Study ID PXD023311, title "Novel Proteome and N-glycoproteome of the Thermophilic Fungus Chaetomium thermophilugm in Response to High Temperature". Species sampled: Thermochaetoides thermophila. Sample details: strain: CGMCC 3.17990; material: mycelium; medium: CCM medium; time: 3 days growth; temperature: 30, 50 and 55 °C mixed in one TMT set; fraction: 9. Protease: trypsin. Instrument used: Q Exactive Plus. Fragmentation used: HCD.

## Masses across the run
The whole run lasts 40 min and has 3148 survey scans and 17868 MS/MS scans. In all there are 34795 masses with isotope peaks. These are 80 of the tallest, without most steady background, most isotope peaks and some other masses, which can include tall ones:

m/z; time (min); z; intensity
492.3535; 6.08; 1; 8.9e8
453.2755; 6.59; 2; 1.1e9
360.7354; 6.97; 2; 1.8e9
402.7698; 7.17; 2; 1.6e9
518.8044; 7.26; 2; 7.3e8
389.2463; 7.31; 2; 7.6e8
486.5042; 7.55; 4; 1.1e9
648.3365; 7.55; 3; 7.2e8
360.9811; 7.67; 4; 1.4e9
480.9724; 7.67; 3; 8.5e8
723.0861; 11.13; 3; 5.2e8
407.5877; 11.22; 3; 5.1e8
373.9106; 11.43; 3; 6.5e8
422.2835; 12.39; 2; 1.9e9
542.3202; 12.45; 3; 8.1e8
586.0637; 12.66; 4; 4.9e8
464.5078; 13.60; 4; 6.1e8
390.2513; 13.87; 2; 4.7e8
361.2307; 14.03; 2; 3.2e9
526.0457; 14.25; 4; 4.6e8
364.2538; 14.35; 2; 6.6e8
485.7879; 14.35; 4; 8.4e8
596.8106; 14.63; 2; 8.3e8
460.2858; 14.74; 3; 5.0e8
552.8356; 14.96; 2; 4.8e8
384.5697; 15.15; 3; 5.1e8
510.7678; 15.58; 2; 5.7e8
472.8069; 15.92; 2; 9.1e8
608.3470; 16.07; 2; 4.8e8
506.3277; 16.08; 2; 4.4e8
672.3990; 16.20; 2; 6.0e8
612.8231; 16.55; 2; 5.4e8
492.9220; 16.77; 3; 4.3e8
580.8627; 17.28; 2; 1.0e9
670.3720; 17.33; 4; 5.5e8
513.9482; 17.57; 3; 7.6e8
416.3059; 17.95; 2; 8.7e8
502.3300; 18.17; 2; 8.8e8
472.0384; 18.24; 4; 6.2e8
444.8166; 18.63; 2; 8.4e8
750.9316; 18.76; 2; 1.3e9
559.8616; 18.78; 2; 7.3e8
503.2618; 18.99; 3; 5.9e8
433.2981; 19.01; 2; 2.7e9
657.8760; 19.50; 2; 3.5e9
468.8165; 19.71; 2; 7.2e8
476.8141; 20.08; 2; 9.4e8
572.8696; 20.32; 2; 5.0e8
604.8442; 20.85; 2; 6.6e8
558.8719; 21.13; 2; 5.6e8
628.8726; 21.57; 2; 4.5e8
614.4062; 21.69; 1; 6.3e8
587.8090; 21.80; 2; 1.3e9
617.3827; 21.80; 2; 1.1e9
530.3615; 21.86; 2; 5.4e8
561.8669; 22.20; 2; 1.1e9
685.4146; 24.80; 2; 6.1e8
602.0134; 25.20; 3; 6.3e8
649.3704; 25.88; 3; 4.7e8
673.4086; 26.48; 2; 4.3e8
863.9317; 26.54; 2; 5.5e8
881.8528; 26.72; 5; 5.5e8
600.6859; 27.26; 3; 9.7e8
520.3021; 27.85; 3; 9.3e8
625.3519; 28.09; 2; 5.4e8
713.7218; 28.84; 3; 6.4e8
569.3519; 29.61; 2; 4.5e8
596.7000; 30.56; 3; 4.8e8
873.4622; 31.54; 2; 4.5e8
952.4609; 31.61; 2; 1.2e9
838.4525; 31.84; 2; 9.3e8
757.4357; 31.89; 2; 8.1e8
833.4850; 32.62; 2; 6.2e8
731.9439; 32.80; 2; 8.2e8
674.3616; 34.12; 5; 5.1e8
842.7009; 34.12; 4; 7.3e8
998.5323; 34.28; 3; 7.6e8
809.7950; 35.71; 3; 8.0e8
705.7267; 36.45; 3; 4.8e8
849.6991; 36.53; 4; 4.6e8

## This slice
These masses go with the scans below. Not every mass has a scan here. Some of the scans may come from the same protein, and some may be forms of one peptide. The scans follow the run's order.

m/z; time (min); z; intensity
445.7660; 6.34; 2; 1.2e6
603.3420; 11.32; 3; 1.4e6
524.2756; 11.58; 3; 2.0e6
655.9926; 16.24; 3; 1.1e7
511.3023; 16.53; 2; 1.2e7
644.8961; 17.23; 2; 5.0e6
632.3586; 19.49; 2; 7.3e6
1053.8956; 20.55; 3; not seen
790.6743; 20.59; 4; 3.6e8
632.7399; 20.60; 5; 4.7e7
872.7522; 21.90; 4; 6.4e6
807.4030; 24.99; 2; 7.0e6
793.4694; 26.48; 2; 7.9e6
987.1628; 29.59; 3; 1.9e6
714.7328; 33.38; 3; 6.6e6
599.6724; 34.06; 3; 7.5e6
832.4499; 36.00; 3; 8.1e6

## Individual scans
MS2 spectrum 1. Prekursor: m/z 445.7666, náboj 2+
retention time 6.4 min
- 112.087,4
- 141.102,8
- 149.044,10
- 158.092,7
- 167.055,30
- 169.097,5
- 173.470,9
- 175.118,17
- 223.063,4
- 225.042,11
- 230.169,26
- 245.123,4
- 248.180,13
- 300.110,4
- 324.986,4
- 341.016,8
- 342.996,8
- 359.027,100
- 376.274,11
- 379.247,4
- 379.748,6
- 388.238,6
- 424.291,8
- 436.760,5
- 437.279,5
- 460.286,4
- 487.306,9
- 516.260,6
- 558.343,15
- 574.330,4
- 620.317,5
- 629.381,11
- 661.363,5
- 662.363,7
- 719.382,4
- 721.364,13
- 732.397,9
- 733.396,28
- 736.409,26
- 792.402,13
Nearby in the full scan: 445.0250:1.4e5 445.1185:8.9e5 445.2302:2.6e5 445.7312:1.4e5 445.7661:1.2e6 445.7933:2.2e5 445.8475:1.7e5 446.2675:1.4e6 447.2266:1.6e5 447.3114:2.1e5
Explained peaks: 230.169 intact tag; 175.118 y1+; 558.343 b4+; 629.381 b5+; 487.306 b3+; 158.092 y1-NH3+; 388.238 b2+; 436.760 precursor-H2O++; 112.087 R-NH3 immonium; 574.330 y6+; 245.123 y2-NH3+
Possible peptides:
1) (tmt)-SAVAASR, probability 0.90
Protein: Putative pyridoxal phosphate binding protein (CTHT_0064590, G0SG06, Chaetomium thermophilum)

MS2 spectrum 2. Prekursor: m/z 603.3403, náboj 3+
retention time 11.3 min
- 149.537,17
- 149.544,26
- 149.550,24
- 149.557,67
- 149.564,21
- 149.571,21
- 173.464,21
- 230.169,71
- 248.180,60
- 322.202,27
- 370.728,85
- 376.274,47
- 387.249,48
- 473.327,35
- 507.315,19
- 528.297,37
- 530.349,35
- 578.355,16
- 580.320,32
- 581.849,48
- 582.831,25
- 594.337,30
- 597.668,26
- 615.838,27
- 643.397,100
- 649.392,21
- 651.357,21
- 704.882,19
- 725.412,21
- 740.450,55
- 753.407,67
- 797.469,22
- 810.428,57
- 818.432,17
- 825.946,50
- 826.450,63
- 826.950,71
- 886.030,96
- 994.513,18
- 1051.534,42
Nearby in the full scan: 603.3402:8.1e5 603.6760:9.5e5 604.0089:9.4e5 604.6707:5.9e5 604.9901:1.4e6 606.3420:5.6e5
Explained peaks: 230.169 intact tag; 387.249 b3++; 376.274 y1+; 580.320 b6++; 615.838 b7++; 597.668 precursor-NH3+++; 649.392 y4+; 651.357 b8++; 507.315 y2+; 578.355 y3+
Possible peptides:
1) (tmt)-K(tmt)ADEQEAAMK(tmt), probability 0.90
Protein: Gpi-anchor transamidase-like protein (CTHT_0035330, G0S6R5, Chaetomium thermophilum)

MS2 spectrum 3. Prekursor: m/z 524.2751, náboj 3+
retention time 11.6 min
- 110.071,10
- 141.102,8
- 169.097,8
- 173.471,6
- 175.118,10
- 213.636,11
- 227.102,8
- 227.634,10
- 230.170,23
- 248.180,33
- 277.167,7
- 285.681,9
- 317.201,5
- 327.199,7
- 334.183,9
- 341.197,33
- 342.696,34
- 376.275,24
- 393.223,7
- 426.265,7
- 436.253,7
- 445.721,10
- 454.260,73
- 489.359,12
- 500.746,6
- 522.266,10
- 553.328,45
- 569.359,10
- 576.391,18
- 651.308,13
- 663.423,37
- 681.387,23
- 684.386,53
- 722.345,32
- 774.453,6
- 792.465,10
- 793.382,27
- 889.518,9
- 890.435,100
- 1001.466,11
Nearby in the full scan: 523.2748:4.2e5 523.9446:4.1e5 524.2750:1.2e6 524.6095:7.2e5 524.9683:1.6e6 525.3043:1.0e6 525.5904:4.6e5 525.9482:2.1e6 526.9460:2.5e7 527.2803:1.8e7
Explained peaks: 890.435 y8+; 454.260 b2+; 553.328 b3+; 341.197 b4++; 722.345 y6+; 793.382 y7+; 681.387 b4+; 230.170 intact tag; 651.308 y5+; 1001.466 y9-NH3+; 522.266 y4+; 175.118 y1+; 110.071 H immonium; 227.634 b2++; 445.721 y8++; 141.102 int(PA-CO); 169.097 int(PA); 426.265 a2+; 277.167 b3++; 436.253 b2-H2O+; 393.223 y3+; 500.746 y9-H2O++; 317.201 b1+
Possible peptides:
1) (tmt)-SHVQPAAEEAFR, probability 0.99
Protein: Uncharacterized protein (CTHT_0053710, G0SBI6, Chaetomium thermophilum)

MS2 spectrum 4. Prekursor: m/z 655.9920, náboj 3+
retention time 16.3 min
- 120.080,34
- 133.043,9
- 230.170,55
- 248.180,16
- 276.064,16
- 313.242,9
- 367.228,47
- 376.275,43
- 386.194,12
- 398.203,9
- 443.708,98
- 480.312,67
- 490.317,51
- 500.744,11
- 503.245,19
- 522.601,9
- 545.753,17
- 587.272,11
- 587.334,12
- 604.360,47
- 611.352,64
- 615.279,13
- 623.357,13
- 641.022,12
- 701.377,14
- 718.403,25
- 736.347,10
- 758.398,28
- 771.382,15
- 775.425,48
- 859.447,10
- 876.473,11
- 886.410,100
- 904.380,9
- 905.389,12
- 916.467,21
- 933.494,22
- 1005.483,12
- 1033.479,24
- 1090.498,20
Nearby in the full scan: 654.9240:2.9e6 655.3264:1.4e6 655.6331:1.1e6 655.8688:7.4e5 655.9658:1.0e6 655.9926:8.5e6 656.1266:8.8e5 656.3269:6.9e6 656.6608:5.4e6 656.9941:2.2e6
Explained peaks: 886.410 b5+; 443.708 b5++; 480.312 b2+; 611.352 b3+; 230.170 intact tag; 490.317 y2+; 775.425 y5+; 604.360 y3+; 367.228 b1+; 376.275 y1+; 120.080 F immonium; 758.398 y5-NH3+; 718.403 y4+; 1033.479 b6+; 933.494 y7+; 916.467 y7-NH3+; 1090.498 b7+; 545.753 b7++; 276.064 int(C(cam)D); 771.382 b4+; 701.377 y4-NH3+; 1005.483 a6+; 587.334 y3-NH3+; 386.194 b4++; 876.473 y6+; 587.272 b8-H2O++; 859.447 y6-NH3+; 133.043 C(cam) immonium
Possible peptides:
1) (tmt)-HIMC(cam)DFGTGNNNK(tmt), probability 0.99
Protein: Spliceosomal protein DIB1 (CTHT_0027370, G0S743, Chaetomium thermophilum)

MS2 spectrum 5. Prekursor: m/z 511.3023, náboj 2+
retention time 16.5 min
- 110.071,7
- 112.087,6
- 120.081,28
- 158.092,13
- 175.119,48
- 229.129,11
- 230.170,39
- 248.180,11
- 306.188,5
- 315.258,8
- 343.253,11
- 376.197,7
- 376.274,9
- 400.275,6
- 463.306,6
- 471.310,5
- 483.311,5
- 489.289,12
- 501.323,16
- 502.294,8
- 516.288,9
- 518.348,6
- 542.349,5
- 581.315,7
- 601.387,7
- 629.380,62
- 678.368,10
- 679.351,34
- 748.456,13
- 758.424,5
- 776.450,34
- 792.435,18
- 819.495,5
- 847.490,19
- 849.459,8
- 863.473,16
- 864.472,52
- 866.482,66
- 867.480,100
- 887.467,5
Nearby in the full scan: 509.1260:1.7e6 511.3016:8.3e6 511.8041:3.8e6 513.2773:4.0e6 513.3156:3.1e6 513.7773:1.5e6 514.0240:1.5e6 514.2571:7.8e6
Explained peaks: 629.380 b4+; 175.119 y1+; 230.170 intact tag; 776.450 b5+; 679.351 y6+; 120.081 F immonium; 847.490 b6+; 501.323 b3+; 748.456 a5+; 158.092 y1-NH3+; 229.129 y2-NH3+; 343.253 b1+; 315.258 a1+; 502.294 precursor-H2O++; 601.387 a4+; 376.197 y3-NH3+; 400.275 b2+; 112.087 R-NH3 immonium; 819.495 a6+; 483.311 b3-H2O+
Possible peptides:
1) (tmt)-LGTQFAR, probability 0.99
Protein: Putative aminotransferase class I and II family protein (CTHT_0036500, G0S7D8, Chaetomium thermophilum)

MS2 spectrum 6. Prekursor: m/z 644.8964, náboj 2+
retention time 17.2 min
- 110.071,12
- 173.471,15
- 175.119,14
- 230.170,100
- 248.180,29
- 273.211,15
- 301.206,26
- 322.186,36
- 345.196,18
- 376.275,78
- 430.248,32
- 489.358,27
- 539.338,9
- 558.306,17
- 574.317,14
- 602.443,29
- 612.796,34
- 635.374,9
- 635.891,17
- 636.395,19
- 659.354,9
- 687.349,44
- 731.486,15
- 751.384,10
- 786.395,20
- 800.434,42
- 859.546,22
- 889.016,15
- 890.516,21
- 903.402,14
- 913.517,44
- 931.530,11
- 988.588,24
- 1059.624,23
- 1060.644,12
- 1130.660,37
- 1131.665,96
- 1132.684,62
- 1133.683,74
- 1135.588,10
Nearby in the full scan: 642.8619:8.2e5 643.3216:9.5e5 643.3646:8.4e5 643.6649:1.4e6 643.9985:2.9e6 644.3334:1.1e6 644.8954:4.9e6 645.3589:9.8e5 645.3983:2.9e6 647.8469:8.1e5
Explained peaks: 230.170 intact tag; 376.275 y1+; 687.349 b4+; 913.517 b6+; 800.434 b5+; 430.248 b2+; 602.443 y3+; 489.358 y2+; 301.206 b1+; 988.588 y6+; 859.546 y5+; 636.395 precursor-H2O++ M+1; 635.891 precursor-H2O++; 558.306 b3+; 273.211 a1+; 731.486 y4+; 659.354 a4+
Possible peptides:
1) (tmt)-AEQELIK(tmt), probability 0.99
Protein: Uncharacterized protein (CTHT_0026470, G0S6J8, Chaetomium thermophilum)

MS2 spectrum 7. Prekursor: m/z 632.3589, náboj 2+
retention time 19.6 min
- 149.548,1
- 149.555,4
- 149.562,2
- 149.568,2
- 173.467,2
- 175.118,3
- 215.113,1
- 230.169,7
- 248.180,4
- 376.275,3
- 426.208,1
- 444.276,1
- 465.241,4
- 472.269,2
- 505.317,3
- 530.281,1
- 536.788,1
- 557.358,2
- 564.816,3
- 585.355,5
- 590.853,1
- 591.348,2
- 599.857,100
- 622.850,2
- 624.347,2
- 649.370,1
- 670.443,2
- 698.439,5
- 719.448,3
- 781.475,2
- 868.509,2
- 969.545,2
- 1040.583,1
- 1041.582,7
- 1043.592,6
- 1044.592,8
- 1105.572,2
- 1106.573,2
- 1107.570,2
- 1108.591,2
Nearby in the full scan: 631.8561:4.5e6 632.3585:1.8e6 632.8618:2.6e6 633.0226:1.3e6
Explained peaks: 599.857 precursor-CH4SO++; 230.169 intact tag; 698.439 b5+; 585.355 b4+; 175.118 y1+; 670.443 a5+; 472.269 b3+; 868.509 b7-CH4SO+; 557.358 a4+; 781.475 b6-CH4SO+; 622.850 precursor-H2O++; 444.276 a3+; 215.113 y2-NH3+
Possible peptides:
1) (tmt)-GANLLM(ox)SVGR as its M+1 isotope, probability 0.70
Protein: Prohibitin (CTHT_0063420, G0SEE1, Chaetomium thermophilum), if the peptide is right

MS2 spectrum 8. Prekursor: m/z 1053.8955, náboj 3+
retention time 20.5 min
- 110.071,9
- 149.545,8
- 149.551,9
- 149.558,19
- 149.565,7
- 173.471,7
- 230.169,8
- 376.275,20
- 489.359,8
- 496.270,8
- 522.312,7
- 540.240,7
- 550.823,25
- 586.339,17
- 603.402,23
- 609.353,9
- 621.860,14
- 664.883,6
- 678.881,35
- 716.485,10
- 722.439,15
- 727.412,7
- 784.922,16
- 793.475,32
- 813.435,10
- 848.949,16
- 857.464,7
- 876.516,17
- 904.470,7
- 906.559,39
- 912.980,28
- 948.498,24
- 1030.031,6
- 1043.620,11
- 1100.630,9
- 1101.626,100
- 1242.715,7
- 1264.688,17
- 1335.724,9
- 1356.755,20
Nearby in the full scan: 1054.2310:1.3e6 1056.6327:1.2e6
Explained peaks: 1101.626 y7+; 906.559 b6+; 678.881 b11++; 793.475 b5+; 912.980 b16++; 550.823 b8++; 948.498 b17++; 603.402 y3+; 376.275 y1+; 1356.755 b11+; 876.516 y5+; 586.339 b9++; 1264.688 y8+; 784.922 b13++; 848.949 b15++; 722.439 b4+; 621.860 b10++; 1043.620 b7+; 813.435 b14++; 716.485 y4+; 609.353 b3+; 1335.724 y9+; 110.071 H immonium; 1100.630 b8+; 230.169 intact tag; 496.270 b2+; 489.359 y2+; 727.412 b12++; 1242.715 b10+; 540.240 int(PN(deam)GAQA); 904.470 b16-NH3++; 522.312 b7++; 1030.031 b18++
Possible peptides:
1) (tmt)-HEIIALHGAANPN(deam)GAQAYPQC(cam)INIK(tmt), probability 0.98
Protein: lytic cellulose monooxygenase (C4-dehydrogenating) (CTHT_0025030, G0S5P8, Chaetomium thermophilum)

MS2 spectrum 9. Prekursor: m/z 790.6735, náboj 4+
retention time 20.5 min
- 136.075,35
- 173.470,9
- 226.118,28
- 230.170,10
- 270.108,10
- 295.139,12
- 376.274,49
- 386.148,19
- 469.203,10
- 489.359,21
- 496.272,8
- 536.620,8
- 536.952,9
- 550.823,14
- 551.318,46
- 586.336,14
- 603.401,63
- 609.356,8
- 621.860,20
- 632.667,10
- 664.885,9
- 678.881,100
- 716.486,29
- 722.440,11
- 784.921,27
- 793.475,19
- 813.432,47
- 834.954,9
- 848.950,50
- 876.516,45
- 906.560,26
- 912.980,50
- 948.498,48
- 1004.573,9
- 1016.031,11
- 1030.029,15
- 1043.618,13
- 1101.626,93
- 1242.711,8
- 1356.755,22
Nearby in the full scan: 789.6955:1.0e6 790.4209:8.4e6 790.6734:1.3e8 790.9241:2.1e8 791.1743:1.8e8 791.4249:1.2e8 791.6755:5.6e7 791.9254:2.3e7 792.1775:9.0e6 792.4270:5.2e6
The same neutral mass as scan 8, in a different charge state and at about the same time. Shared peaks include that scan's b17++, b18++, y1+, y2+, y3+, y4+, y5+ and y7+.
Explained peaks: 678.881 b11++; 1101.626 y7+; 603.401 y3+; 848.950 b15++; 912.980 b16++; 376.274 y1+; 948.498 b17++; 813.432 b14++; 551.318 y7++; 876.516 y5+; 136.075 Y immonium; 716.486 y4+; 226.118 int(PQ); 784.921 b13++; 906.560 b6+; 1356.755 b11+; 489.359 y2+; 621.860 b10++; 793.475 b5+; 386.148 int(PQC(cam)); 1030.029 b18++; 550.823 b8++; 586.336 b9++; 1043.618 b7+; 722.440 b4+; 632.667 b17+++; 230.170 intact tag; 469.203 int(PN(deam)GAQ); 270.108 int(PN(deam)G); 1004.573 y6+; 1242.711 b10+; 496.272 b2+; 609.356 b3+
Possible peptides:
1) (tmt)-HEIIALHGAANPN(deam)GAQAYPQC(cam)INIK(tmt), probability 0.95
Protein: lytic cellulose monooxygenase (C4-dehydrogenating) (CTHT_0025030, G0S5P8, Chaetomium thermophilum)

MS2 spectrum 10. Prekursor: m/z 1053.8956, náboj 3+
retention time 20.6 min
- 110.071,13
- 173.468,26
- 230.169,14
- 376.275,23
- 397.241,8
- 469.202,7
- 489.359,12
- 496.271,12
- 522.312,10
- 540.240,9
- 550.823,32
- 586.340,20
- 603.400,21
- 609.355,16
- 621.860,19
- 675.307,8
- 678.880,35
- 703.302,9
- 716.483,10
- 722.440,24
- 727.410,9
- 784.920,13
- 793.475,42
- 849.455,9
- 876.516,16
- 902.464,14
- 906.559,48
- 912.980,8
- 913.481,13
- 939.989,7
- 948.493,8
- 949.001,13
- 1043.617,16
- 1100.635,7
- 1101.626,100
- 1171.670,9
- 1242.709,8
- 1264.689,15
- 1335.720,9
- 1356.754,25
The same neutral mass as scan 9, in a different charge state and at about the same time. The peaks in common include scan 9's b16++, b17++, y1+, y2+, y3+, y4+, y5+ and y7+.
Explained peaks: 1101.626 y7+; 906.559 b6+; 793.475 b5+; 678.880 b11++; 550.823 b8++; 1356.754 b11+; 722.440 b4+; 376.275 y1+; 603.400 y3+; 586.340 b9++; 621.860 b10++; 1043.617 b7+; 876.516 y5+; 609.355 b3+; 1264.689 y8+; 902.464 y14++; 230.169 intact tag; 913.481 b16++ M+1; 110.071 H immonium; 949.001 b17++ M+1; 784.920 b13++; 496.271 b2+; 489.359 y2+; 716.483 y4+; 522.312 b7++; 1335.720 y9+; 540.240 int(PN(deam)GAQA); 727.410 b12++; 1171.670 b9+; 948.493 b17++; 1242.709 b10+; 397.241 b5++; 912.980 b16++; 939.989 b17-NH3++; 469.202 int(PN(deam)GAQ); 1100.635 b8+
Possible peptides:
1) (tmt)-HEIIALHGAANPN(deam)GAQAYPQC(cam)INIK(tmt), probability 0.98
Protein: lytic cellulose monooxygenase (C4-dehydrogenating) (CTHT_0025030, G0S5P8, Chaetomium thermophilum)

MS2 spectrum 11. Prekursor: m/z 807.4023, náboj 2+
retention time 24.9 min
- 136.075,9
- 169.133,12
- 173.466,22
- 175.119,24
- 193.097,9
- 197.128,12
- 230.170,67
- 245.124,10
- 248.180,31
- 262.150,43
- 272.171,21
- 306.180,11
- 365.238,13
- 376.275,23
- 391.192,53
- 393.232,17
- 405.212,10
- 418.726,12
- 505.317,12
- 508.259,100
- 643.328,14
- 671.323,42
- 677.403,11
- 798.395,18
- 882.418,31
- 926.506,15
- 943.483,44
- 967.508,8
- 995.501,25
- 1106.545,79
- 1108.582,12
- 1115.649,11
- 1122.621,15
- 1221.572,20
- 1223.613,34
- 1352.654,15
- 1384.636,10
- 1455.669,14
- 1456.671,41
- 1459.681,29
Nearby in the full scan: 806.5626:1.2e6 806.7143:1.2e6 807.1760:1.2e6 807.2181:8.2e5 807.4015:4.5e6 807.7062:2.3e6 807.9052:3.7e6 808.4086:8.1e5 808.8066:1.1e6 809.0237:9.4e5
Explained peaks: 508.259 b2+; 1106.545 y9+; 230.170 intact tag; 391.192 y3+; 943.483 y8+; 262.150 y2+; 671.323 b3+; 1223.613 b8+; 882.418 b5+; 995.501 b6+; 175.119 y1+; 1221.572 y10+; 798.395 precursor-H2O++; 393.232 b1+; 1352.654 b9+; 643.328 a3+; 365.238 a1+; 1108.582 b7+; 245.124 y2-NH3+; 136.075 Y immonium; 967.508 a6+
Possible peptides:
1) (tmt)-YDYPNLLDESR, probability 0.99
Protein: Putative pyridoxal phosphate binding protein (CTHT_0064590, G0SG06, Chaetomium thermophilum)

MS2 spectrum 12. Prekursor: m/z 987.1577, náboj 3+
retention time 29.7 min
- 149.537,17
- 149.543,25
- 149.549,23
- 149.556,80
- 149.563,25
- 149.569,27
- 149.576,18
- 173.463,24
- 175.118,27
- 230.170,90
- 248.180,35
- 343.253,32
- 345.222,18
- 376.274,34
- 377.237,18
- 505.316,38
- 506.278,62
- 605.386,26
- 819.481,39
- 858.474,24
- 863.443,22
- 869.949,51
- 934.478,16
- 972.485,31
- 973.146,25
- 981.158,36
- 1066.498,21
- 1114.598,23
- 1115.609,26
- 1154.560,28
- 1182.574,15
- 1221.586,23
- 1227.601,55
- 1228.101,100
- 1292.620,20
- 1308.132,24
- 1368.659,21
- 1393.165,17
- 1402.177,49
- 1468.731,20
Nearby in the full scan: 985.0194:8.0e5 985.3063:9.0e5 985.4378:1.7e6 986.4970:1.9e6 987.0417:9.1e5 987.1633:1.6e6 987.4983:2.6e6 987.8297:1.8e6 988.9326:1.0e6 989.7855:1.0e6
Explained peaks: 1228.101 y22++ M+1; 230.170 intact tag; 506.278 b2+; 1227.601 y22++; 869.949 y15++; 981.158 precursor-H2O+++; 175.118 y1+; 1308.132 b21++; 1221.586 b9+; 345.222 y3+; 377.237 b1+; 1393.165 b23++
Possible peptides:
1) (tmt)-FEPSSLSEDTSTTFTRDELLEIGR, probability 0.60
Protein: RING-type domain-containing protein (CTHT_0064260, G0SEM3, Chaetomium thermophilum), if the peptide is right

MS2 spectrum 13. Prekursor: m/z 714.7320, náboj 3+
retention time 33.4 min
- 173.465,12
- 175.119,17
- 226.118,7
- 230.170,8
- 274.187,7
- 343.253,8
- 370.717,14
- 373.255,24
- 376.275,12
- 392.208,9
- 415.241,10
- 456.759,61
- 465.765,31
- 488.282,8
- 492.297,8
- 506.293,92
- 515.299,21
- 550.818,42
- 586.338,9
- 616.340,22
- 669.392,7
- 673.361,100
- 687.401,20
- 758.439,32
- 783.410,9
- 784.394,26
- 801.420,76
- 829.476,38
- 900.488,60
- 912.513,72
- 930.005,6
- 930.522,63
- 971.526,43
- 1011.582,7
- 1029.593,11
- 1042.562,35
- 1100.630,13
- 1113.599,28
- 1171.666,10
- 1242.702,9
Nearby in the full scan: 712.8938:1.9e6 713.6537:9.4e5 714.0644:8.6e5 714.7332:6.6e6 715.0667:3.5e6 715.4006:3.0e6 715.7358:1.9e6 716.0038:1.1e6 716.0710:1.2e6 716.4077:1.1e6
Explained peaks: 673.361 y7+; 801.420 y8+; 912.513 b7-H2O+; 930.522 b7+; 900.488 y9+; 971.526 y10+; 829.476 b6+; 1042.562 y11+; 758.439 b5+; 1113.599 y12+; 784.394 y8-NH3+; 373.255 y3+; 616.340 y6+; 687.401 b4+; 175.119 y1+; 1100.630 b9+; 1029.593 b8+; 1171.666 b10+; 783.410 y8-H2O+; 392.208 y8-H2O++; 1242.702 b11+; 343.253 b1+; 488.282 y4+; 230.170 intact tag; 669.392 b4-H2O+; 1011.582 b8-H2O+; 274.187 y2+
Possible peptides:
1) (tmt)-IWGTAATVAAAVQGGADVVR, probability 0.99
Protein: Folic acid synthesis protein FOL1 (CTHT_0038640, G0S8M7, Chaetomium thermophilum)

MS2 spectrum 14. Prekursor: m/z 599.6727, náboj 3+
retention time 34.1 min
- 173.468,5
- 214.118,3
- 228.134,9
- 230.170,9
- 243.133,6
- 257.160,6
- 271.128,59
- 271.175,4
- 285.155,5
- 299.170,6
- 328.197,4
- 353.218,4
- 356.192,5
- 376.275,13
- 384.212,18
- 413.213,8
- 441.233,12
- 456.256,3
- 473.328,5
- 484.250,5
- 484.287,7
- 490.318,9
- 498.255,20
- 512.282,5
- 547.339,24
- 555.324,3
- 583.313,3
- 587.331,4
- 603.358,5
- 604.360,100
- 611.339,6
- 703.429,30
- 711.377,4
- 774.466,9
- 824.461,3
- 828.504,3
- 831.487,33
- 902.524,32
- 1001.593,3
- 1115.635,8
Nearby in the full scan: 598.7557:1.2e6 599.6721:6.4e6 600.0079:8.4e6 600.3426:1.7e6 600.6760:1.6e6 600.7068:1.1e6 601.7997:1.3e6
Explained peaks: none made
Possible peptides: none found

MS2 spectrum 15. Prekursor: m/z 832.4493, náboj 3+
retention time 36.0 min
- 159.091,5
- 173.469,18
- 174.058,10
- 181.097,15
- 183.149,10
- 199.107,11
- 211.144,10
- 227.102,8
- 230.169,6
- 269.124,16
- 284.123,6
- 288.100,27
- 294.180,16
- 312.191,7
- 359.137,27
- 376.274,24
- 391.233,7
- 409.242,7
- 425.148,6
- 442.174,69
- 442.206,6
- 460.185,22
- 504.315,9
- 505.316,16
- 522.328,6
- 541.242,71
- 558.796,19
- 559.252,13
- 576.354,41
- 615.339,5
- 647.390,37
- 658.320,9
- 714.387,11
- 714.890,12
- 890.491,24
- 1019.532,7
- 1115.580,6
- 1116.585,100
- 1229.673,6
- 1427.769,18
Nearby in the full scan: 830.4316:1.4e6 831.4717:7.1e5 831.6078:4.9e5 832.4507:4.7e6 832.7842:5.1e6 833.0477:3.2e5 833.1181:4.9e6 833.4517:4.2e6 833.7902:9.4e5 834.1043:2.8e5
Explained peaks: 1116.585 y8+; 541.242 b5-H2O+; 442.174 b4-H2O+; 576.354 y3+; 647.390 y4+; 359.137 b3+; 288.100 b2+; 376.274 y1+; 890.491 y6+; 460.185 b4+; 558.796 y8++; 1427.769 y11+; 505.316 y2+; 294.180 int(LPT-H2O); 181.097 int(PT-H2O); 559.252 b5+; 714.890 y11++ M+1; 199.107 int(PT); 714.387 y11++; 211.144 int(LP); 174.058 b1+; 183.149 int(LP-CO); 658.320 b6+; 227.102 int(PE); 1019.532 y7+; 312.191 int(LPT); 409.242 int(PLPT); 230.169 intact tag; 522.328 int(PLPTL); 284.123 int(PEG); 1229.673 y9+; 615.339 y9++; 159.091 W immonium
Possible peptides:
1) (ac)-MNATVVSLPLPTLPEGWAAEK(tmt), probability 0.99
Protein: Putative ribosome associated protein (CTHT_0006310, G0RYD6, Chaetomium thermophilum)

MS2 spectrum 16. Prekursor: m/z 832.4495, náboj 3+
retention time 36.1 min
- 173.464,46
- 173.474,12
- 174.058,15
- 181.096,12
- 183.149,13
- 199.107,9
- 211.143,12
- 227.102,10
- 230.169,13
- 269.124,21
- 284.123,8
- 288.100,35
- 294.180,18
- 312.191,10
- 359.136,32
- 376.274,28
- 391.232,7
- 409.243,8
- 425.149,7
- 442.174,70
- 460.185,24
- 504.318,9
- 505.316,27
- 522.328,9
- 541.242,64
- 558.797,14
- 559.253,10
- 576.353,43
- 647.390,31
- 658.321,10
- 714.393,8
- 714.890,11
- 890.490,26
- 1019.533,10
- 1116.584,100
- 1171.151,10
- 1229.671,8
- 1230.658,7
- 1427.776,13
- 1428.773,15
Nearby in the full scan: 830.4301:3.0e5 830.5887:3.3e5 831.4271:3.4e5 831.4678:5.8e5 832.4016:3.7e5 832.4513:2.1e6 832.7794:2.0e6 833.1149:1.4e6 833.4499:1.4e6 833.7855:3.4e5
The same precursor as scan 15 and at about the same time. The peaks in common include that scan's y4+, y6+, y7+, y8+, y8++, y9+, y11+ and y11++.
Explained peaks: 1116.584 y8+; 442.174 b4-H2O+; 541.242 b5-H2O+; 576.353 y3+; 288.100 b2+; 359.136 b3+; 647.390 y4+; 376.274 y1+; 505.316 y2+; 890.490 y6+; 460.185 b4+; 294.180 int(LPT-H2O); 1428.773 y11+ M+1; 174.058 b1+; 558.797 y8++; 183.149 int(LP-CO); 230.169 intact tag; 1427.776 y11+; 181.096 int(PT-H2O); 211.143 int(LP); 714.890 y11++ M+1; 559.253 b5+; 312.191 int(LPT); 227.102 int(PE); 658.321 b6+; 1019.533 y7+; 199.107 int(PT); 522.328 int(PLPTL); 714.393 y11++; 409.243 int(PLPT); 284.123 int(PEG); 1229.671 y9+
Possible peptides:
1) (ac)-MNATVVSLPLPTLPEGWAAEK(tmt), probability 0.99
Protein: Putative ribosome associated protein (CTHT_0006310, G0RYD6, Chaetomium thermophilum)

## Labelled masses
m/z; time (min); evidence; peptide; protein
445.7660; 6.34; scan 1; (tmt)-SAVAASR; Putative pyridoxal phosphate binding protein (G0SG06)
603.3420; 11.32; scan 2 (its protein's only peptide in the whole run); (tmt)-K(tmt)ADEQEAAMK(tmt); Gpi-anchor transamidase-like protein (G0S6R5) (rests on one peptide)
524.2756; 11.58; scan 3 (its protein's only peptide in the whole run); (tmt)-SHVQPAAEEAFR; Uncharacterized protein (G0SBI6) (rests on one peptide)
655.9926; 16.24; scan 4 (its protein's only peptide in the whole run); (tmt)-HIMC(cam)DFGTGNNNK(tmt); Spliceosomal protein DIB1 (G0S743) (rests on one peptide)
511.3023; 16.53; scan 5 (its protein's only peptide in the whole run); (tmt)-LGTQFAR; Putative aminotransferase class I and II family protein (G0S7D8) (rests on one peptide)
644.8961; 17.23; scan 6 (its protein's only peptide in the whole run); (tmt)-AEQELIK(tmt); Uncharacterized protein (G0S6J8) (rests on one peptide)
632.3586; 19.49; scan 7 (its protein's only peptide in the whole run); (tmt)-GANLLM(ox)SVGR as its M+1 isotope (uncertain); Prohibitin (G0SEE1), if the peptide is right (rests on one peptide)
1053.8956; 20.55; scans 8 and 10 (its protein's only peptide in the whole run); (tmt)-HEIIALHGAANPN(deam)GAQAYPQC(cam)INIK(tmt); lytic cellulose monooxygenase (C4-dehydrogenating) (G0S5P8) (rests on one peptide)
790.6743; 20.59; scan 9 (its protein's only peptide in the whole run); (tmt)-HEIIALHGAANPN(deam)GAQAYPQC(cam)INIK(tmt); lytic cellulose monooxygenase (C4-dehydrogenating) (G0S5P8) (rests on one peptide)
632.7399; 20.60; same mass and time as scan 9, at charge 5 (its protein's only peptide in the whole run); (tmt)-HEIIALHGAANPN(deam)GAQAYPQC(cam)INIK(tmt); lytic cellulose monooxygenase (C4-dehydrogenating) (G0S5P8) (rests on one peptide)
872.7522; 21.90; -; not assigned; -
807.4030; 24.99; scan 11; (tmt)-YDYPNLLDESR; Putative pyridoxal phosphate binding protein (G0SG06)
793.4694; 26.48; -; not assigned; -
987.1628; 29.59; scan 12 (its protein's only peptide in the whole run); (tmt)-FEPSSLSEDTSTTFTRDELLEIGR (uncertain); RING-type domain-containing protein (G0SEM3), if the peptide is right (rests on one peptide)
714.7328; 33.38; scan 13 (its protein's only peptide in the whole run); (tmt)-IWGTAATVAAAVQGGADVVR; Folic acid synthesis protein FOL1 (G0S8M7) (rests on one peptide)
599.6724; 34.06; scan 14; not assigned; -
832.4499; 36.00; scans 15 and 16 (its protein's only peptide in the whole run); (ac)-MNATVVSLPLPTLPEGWAAEK(tmt); Putative ribosome associated protein (G0RYD6) (rests on one peptide)

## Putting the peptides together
- Scans 1 and 11: 2 peptides of Putative pyridoxal phosphate binding protein (CTHT_0064590, G0SG06, Chaetomium thermophilum). These scans cover residues 427-437 and 525-531 of its 869 residues.